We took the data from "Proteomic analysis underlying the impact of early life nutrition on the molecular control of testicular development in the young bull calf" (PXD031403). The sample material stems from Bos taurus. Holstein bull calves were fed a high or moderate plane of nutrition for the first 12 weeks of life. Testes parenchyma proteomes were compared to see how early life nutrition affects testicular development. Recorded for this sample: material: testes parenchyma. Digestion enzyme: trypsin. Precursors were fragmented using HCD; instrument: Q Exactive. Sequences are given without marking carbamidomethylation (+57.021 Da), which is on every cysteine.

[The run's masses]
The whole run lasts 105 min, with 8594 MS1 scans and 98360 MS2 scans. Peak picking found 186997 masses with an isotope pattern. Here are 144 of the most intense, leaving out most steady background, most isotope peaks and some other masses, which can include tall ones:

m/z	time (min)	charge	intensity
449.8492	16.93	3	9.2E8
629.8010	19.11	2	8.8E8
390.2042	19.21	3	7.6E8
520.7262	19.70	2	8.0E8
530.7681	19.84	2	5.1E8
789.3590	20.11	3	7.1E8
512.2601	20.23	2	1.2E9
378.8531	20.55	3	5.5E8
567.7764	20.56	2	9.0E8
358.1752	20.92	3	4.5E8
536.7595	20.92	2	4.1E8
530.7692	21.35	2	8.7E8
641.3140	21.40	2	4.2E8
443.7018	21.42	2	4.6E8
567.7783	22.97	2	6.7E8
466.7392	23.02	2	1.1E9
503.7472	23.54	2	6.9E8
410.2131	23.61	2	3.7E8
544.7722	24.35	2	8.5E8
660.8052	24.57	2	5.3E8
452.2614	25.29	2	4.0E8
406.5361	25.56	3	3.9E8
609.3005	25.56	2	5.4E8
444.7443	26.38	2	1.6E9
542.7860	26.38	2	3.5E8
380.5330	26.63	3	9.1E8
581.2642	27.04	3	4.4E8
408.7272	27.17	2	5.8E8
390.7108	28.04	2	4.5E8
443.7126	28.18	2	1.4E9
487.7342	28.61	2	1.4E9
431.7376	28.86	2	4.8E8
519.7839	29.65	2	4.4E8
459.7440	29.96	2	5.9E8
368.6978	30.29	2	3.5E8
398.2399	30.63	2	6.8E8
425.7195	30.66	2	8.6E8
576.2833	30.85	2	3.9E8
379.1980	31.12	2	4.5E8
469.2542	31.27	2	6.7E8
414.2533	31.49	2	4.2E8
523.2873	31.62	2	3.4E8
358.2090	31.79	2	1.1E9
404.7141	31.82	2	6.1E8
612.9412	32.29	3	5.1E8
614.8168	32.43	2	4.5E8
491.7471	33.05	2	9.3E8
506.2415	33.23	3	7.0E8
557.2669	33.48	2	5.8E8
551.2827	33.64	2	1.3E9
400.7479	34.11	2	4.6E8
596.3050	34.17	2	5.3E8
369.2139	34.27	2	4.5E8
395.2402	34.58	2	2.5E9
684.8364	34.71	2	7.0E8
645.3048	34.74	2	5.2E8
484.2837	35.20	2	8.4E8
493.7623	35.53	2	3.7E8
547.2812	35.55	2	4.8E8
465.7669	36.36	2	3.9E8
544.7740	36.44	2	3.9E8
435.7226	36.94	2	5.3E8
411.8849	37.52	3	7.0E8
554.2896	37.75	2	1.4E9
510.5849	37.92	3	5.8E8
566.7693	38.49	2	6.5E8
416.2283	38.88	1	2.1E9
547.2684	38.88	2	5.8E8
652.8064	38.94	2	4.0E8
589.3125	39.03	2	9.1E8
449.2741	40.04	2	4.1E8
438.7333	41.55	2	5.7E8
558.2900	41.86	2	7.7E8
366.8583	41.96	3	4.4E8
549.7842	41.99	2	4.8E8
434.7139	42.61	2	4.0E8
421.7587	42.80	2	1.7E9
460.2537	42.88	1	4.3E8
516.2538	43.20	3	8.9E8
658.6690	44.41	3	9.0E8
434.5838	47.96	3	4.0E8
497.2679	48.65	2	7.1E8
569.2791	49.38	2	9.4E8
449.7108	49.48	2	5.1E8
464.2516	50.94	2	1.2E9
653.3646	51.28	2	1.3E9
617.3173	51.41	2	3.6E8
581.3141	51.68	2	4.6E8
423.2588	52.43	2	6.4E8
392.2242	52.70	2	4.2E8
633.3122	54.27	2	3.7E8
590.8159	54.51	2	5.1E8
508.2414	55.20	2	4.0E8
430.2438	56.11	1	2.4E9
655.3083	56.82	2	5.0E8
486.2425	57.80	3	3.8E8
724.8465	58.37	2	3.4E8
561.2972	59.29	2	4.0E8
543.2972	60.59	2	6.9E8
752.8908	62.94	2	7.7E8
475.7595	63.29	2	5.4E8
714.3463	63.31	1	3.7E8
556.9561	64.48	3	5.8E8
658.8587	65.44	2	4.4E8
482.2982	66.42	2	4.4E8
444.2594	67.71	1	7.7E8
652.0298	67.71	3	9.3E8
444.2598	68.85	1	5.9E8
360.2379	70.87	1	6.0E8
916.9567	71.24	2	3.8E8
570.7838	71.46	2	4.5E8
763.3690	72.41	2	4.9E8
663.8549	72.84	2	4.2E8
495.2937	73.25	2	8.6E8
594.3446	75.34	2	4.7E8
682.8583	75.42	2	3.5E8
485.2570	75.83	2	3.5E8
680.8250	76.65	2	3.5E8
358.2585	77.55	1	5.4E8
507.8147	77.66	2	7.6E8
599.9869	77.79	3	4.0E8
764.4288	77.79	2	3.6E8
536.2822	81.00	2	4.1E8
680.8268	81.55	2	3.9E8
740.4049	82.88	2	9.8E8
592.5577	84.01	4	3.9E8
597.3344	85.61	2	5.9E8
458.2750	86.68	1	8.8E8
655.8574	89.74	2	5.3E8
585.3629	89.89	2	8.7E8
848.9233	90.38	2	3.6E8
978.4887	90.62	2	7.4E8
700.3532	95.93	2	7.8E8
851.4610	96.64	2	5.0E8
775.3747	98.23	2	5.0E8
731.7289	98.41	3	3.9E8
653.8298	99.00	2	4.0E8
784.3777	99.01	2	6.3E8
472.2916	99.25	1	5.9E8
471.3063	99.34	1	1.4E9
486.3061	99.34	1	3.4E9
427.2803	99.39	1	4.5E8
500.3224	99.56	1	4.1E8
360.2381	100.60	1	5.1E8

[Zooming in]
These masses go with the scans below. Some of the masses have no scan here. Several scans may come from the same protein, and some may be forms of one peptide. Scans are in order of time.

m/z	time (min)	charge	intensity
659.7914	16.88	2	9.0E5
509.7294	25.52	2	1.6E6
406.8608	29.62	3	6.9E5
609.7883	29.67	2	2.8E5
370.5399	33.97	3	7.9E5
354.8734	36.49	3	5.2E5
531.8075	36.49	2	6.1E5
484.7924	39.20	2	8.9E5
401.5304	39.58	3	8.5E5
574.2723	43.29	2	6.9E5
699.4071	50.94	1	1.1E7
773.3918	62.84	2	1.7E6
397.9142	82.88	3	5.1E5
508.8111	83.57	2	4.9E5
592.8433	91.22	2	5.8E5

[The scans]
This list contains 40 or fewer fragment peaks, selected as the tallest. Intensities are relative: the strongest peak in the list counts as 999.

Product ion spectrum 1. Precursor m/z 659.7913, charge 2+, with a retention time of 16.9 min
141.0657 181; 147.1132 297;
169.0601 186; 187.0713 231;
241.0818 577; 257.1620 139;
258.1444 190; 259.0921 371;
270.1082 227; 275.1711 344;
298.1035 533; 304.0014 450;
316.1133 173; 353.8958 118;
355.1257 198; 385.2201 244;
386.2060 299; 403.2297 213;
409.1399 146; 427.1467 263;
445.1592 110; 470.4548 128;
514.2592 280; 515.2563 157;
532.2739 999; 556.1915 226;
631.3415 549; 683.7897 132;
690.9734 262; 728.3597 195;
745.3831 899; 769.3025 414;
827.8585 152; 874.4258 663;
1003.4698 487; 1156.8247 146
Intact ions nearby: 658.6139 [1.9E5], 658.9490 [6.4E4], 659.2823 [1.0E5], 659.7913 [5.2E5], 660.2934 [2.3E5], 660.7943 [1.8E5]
Peaks accounted for:
- 147.1132: y1
- 275.1711: y2
- 403.2297: y3
- 532.2739: y4
- 631.3415: y5
- 745.3831: y6
- 874.4258: y7
- 1003.4698: y8
- 187.0713: b2
- 316.1133: b3
- 445.1592: b4
- 257.1620: y2-H2O
- 258.1444: y2-NH3
- 385.2201: y3-H2O
- 386.2060: y3-NH3
- 514.2592: y4-H2O
- 728.3597: y6-NH3
- 169.0601: b2-H2O
- 298.1035: b3-H2O
- 427.1467: b4-H2O
- 556.1915: b5-H2O
- 769.3025: b7-H2O
- 241.0818: int. EE-H2O
- 259.0921: int. EE
Sequences that fit:
1) EGEEENVEQQK, very high
Source protein: Polynucleotide kinase 3'-phosphatase (PNKP, A0AAA9TS03)

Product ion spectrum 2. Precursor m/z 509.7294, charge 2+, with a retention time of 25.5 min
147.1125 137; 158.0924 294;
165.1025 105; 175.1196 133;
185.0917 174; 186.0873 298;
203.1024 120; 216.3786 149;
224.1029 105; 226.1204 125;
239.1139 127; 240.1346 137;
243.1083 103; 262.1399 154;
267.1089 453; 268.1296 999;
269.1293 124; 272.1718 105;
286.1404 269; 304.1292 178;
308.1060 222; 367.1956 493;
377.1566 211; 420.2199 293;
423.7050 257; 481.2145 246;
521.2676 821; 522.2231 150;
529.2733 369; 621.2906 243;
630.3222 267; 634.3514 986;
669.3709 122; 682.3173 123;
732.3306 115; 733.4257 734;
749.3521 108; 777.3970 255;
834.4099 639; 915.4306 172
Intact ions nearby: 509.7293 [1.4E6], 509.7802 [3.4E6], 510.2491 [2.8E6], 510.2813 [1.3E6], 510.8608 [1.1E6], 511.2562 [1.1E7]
Peaks accounted for:
- 147.1125: y1
- 262.1399: y2
- 522.2231: y4
- 621.2906: y5
- 749.3521: y6
- 423.7050: y7++
- 732.3306: y6-NH3
Sequences that fit:
1) DGPQVMEDK, high
Source protein: Proline-rich protein 3 (PRR3, A0AAA9SBX5)
Likely also present: NAGFTPQER, charge 2, m/z 510.25; its peaks: y1 175.1196, b2 186.0873, b3 243.1083, y4 529.2733, y5 630.3222, y7 834.4099

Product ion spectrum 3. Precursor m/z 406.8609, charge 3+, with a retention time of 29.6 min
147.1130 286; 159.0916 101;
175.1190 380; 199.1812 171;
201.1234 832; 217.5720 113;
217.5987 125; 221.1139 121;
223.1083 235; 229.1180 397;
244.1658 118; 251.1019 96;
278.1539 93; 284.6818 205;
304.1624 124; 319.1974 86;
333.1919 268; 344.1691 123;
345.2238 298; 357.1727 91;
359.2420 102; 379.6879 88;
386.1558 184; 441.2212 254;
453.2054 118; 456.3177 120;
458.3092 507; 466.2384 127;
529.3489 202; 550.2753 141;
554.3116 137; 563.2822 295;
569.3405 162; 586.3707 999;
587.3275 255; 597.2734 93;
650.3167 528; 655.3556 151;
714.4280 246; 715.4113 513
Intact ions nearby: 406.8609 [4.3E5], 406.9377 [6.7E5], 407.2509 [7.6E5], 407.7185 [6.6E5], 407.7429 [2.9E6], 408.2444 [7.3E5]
Peaks accounted for:
- 175.1190: y1
- 550.2753: y5
- 344.1691: y6++
- 379.6879: y7++
- 453.2054: y8++
Sequences that fit:
1) EALM(ox)AHGFGNR, high
Source protein: Delta-aminolevulinic acid dehydratase (ALAD, Q58DK5)
Likely also present: VGQAVALR, charge 2, m/z 407.25; its peaks: y3 359.2420, y4 458.3092, y5 529.3489, y7 714.4280

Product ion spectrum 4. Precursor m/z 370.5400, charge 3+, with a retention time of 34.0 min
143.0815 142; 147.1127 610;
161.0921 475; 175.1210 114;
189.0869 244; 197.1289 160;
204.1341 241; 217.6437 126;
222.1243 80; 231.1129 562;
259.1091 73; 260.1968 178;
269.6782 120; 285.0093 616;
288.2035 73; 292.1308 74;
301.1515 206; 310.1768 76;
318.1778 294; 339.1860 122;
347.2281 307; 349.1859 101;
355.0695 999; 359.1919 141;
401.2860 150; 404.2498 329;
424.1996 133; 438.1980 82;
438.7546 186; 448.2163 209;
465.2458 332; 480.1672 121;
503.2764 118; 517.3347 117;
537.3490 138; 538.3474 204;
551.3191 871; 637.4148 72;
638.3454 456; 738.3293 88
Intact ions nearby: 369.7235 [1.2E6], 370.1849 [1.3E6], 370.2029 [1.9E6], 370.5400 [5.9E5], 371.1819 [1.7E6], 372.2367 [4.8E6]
Peaks accounted for:
- 175.1210: y1
- 288.2035: y2
- 401.2860: y3
- 538.3474: y4
- 269.6782: y4++
- 637.4148: y5
- 438.7546: y7-H2O++
- 503.2764: y8-NH3++
Sequences that fit:
1) SQEQVHLLR, high
Source protein: Zinc fingers and homeoboxes protein 2 (ZHX2, F1MTC3)

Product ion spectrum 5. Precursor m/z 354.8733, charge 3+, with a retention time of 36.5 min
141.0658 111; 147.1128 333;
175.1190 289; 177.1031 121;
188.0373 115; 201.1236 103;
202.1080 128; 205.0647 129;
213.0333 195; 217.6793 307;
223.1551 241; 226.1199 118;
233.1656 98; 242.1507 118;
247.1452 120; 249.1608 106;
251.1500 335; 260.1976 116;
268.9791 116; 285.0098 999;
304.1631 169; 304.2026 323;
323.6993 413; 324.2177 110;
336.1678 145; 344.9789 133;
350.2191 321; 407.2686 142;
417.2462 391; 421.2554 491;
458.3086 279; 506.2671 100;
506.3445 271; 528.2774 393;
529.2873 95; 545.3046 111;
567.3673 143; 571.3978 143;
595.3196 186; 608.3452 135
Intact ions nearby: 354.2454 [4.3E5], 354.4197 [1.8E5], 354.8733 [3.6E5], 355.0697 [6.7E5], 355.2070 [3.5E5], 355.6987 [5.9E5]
Peaks accounted for:
- 175.1190: y1
- 304.1631: y2
- 417.2462: y3
- 545.3046: y4
- 251.1500: b2
- 350.2191: b3
- 421.2554: b4
- 528.2774: y4-NH3
- 223.1551: a2
Sequences that fit:
1) LHVAPQLER, very high
Source protein: Polynucleotide kinase 3'-phosphatase (PNKP, A0AAA9TS03)

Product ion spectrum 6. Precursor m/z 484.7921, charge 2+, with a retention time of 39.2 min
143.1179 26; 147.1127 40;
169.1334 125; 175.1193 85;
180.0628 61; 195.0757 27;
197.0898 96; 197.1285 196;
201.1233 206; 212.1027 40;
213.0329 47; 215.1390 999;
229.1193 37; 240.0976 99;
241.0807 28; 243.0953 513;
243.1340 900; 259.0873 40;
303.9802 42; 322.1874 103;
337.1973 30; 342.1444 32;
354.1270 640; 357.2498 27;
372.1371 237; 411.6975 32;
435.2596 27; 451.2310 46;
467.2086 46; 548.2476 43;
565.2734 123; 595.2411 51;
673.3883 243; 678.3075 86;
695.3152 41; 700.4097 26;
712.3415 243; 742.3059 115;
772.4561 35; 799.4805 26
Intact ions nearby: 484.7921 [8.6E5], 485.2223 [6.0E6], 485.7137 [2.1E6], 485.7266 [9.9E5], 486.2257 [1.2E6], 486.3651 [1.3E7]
Peaks accounted for:
- 147.1127: y1
- 673.3883: y6
- 337.1973: y6++
- 772.4561: y7
- 435.2596: y8++
- 197.1285: b2
- 169.1334: a2
Sequences that fit:
1) VPVPLNTTK, high
Source protein: Zinc fingers and homeoboxes protein 2 (ZHX2, F1MTC3)

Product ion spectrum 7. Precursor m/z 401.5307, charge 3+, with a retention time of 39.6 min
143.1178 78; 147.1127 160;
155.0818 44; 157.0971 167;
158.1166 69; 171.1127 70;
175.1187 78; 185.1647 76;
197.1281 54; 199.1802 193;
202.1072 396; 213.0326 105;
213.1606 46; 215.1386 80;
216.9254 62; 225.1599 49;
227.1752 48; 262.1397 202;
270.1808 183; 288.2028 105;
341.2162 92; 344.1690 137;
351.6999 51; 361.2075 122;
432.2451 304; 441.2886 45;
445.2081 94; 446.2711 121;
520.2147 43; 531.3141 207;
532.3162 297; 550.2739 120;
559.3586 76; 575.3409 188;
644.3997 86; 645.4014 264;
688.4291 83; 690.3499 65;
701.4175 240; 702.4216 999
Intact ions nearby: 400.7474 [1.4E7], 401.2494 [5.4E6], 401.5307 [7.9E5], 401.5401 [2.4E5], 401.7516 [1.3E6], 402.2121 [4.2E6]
Compared with scan 3, this peptide measures about 15.99 Da lighter. The peaks in common include that scan's y1, y5 and y6++.
Peaks accounted for:
- 175.1187: y1
- 550.2739: y5
- 344.1690: y6++
- 445.2081: b4
Sequences that fit:
1) EALMAHGFGNR, high
Source protein: Delta-aminolevulinic acid dehydratase (ALAD, Q58DK5)
Likely also present: VGLVAVDK, charge 2, m/z 400.75; its peaks: y1 147.1127, b2 157.0971, y2 262.1397, b3 270.1808, y3 361.2075, y4 432.2451, y5 531.3141, y6 644.3997, y7 701.4175

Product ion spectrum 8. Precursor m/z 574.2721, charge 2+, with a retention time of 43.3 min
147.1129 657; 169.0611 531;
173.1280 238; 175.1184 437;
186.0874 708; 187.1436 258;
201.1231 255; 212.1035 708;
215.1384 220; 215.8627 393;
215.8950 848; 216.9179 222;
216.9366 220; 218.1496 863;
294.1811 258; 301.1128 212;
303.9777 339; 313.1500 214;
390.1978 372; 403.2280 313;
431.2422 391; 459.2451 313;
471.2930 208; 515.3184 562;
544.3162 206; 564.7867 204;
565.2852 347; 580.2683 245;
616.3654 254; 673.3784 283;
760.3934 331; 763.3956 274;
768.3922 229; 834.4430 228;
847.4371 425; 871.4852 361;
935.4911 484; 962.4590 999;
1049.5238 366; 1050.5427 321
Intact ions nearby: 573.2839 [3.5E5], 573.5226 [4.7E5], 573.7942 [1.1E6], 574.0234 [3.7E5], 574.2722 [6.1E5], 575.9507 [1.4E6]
Peaks accounted for:
- 147.1129: y1
- 294.1811: y2
- 431.2422: y3
- 544.3162: y4
- 673.3784: y5
- 760.3934: y6
- 847.4371: y7
- 962.4590: y8
- 186.0874: b2
- 301.1128: b3
- 169.0611: b2-NH3
Sequences that fit:
1) GQDSSEIHFK, very high
Source protein: Small ubiquitin-related modifier 1 (SUMO1, Q5E9D1)

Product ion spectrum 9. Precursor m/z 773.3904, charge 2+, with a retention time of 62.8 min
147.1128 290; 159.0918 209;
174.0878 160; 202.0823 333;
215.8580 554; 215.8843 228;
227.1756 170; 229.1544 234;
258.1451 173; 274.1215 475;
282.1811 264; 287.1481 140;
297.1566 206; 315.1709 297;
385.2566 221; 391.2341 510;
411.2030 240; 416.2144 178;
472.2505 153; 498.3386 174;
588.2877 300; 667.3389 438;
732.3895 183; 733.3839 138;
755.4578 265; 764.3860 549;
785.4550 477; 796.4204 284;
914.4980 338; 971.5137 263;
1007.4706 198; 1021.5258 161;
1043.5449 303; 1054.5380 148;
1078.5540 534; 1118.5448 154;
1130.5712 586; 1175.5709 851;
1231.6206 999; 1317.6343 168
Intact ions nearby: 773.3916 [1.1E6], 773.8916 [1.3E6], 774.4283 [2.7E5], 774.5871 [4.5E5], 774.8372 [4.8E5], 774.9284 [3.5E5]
Peaks accounted for:
- 229.1544: y2
- 385.2566: y3
- 498.3386: y4
- 785.4550: y7
- 914.4980: y8
- 1043.5449: y9
- 1130.5712: y10
- 1231.6206: y11
- 202.0823: b2
- 315.1709: b3
- 416.2144: b4
- 1317.6343: b12
- 297.1566: b3-H2O
- 174.0878: a2
- 764.3860: parent-H2O++
Sequences that fit:
1) NSLTSEEGTELRPL, very high
Source protein: Choline transporter-like protein 3 (SLC44A3, A5PK40)

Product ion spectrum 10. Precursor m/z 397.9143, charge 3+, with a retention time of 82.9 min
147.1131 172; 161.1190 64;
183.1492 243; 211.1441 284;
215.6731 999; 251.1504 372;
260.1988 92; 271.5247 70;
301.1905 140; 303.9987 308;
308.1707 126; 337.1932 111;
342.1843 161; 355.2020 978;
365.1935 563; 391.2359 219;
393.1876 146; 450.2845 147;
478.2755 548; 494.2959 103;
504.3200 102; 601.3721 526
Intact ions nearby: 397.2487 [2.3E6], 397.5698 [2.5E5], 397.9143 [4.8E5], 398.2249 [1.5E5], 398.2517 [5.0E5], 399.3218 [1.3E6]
Peaks accounted for:
- 147.1131: y1
- 260.1988: y2
- 391.2359: y3
- 504.3200: y4
- 601.3721: y5
- 301.1905: y5++
- 251.1504: b2
- 365.1935: b3
- 478.2755: b4
- 337.1932: a3
- 450.2845: a4
- 183.1492: int. IP-CO
- 211.1441: int. IP
- 342.1843: int. PIM
Sequences that fit:
1) IHNLIPIMLK, very high
Source protein: Atypical kinase COQ8A, mitochondrial (COQ8A, Q29RI0)

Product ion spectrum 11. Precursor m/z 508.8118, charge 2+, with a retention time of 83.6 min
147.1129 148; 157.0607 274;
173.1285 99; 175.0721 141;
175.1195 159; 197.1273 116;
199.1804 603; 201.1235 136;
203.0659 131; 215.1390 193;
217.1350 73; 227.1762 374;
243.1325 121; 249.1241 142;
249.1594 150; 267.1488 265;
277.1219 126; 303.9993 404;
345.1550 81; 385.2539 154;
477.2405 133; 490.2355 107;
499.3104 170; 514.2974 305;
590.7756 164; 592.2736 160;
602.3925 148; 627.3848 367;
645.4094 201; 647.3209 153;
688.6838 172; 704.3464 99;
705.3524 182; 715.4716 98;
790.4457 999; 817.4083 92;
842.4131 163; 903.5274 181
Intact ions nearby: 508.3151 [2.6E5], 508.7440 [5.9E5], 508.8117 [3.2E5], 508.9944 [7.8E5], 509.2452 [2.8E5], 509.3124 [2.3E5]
Peaks accounted for:
- 175.1195: y1
- 385.2539: y3
- 514.2974: y4
- 627.3848: y5
- 790.4457: y6
- 903.5274: y7
- 227.1762: b2
- 199.1804: a2
- 215.1390: int. LE-CO
- 243.1325: int. LE
Sequences that fit:
1) ILYLEIPR, very high
Source protein: Polynucleotide kinase 3'-phosphatase (PNKP, A0AAA9TS03)

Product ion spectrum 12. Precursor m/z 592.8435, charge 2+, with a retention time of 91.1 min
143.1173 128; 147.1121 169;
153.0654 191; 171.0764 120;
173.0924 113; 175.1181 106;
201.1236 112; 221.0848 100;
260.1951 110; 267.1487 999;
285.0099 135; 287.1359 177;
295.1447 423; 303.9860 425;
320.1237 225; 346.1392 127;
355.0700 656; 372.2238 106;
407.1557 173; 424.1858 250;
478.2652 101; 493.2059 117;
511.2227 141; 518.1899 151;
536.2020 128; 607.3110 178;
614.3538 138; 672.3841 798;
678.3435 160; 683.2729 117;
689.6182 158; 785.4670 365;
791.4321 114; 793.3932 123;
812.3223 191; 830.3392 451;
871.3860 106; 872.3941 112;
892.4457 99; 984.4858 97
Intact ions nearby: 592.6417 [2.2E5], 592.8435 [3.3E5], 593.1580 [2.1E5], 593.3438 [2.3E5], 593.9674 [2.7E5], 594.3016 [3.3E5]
Peaks accounted for:
- 175.1181: y1
- 672.3841: y5
- 785.4670: y6
- 173.0924: b2
- 287.1359: b3
Sequences that fit:
1) ATNILPTWLR, very high
Source protein: Heat shock protein 75 kDa, mitochondrial (TRAP1, Q2TBI4)

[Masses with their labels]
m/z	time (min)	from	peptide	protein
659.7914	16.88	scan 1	EGEEENVEQQK	PNKP
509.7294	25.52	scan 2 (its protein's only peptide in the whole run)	DGPQVMEDK	PRR3 (rests on one peptide)
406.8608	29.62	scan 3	EALM(ox)AHGFGNR	ALAD
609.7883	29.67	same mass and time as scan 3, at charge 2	EALM(ox)AHGFGNR	ALAD
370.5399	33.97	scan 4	SQEQVHLLR	ZHX2
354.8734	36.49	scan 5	LHVAPQLER	PNKP
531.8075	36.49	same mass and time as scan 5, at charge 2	LHVAPQLER	PNKP
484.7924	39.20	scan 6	VPVPLNTTK	ZHX2
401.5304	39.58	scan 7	EALMAHGFGNR	ALAD
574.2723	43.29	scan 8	GQDSSEIHFK	SUMO1
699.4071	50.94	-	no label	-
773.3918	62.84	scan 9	NSLTSEEGTELRPL	SLC44A3
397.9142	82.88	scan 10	IHNLIPIMLK	COQ8A
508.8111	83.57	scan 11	ILYLEIPR	PNKP
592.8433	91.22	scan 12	ATNILPTWLR	TRAP1

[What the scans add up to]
- Scans 1, 5 and 11: 3 peptides of Polynucleotide kinase 3'-phosphatase (PNKP, A0AAA9TS03). These scans cover residues 114-124, 181-188 and 492-500 of its 508 residues.
- Scans 4 and 6: 2 peptides of Zinc fingers and homeoboxes protein 2 (ZHX2, F1MTC3). These scans cover residues 258-266 and 636-644 of its 838 residues.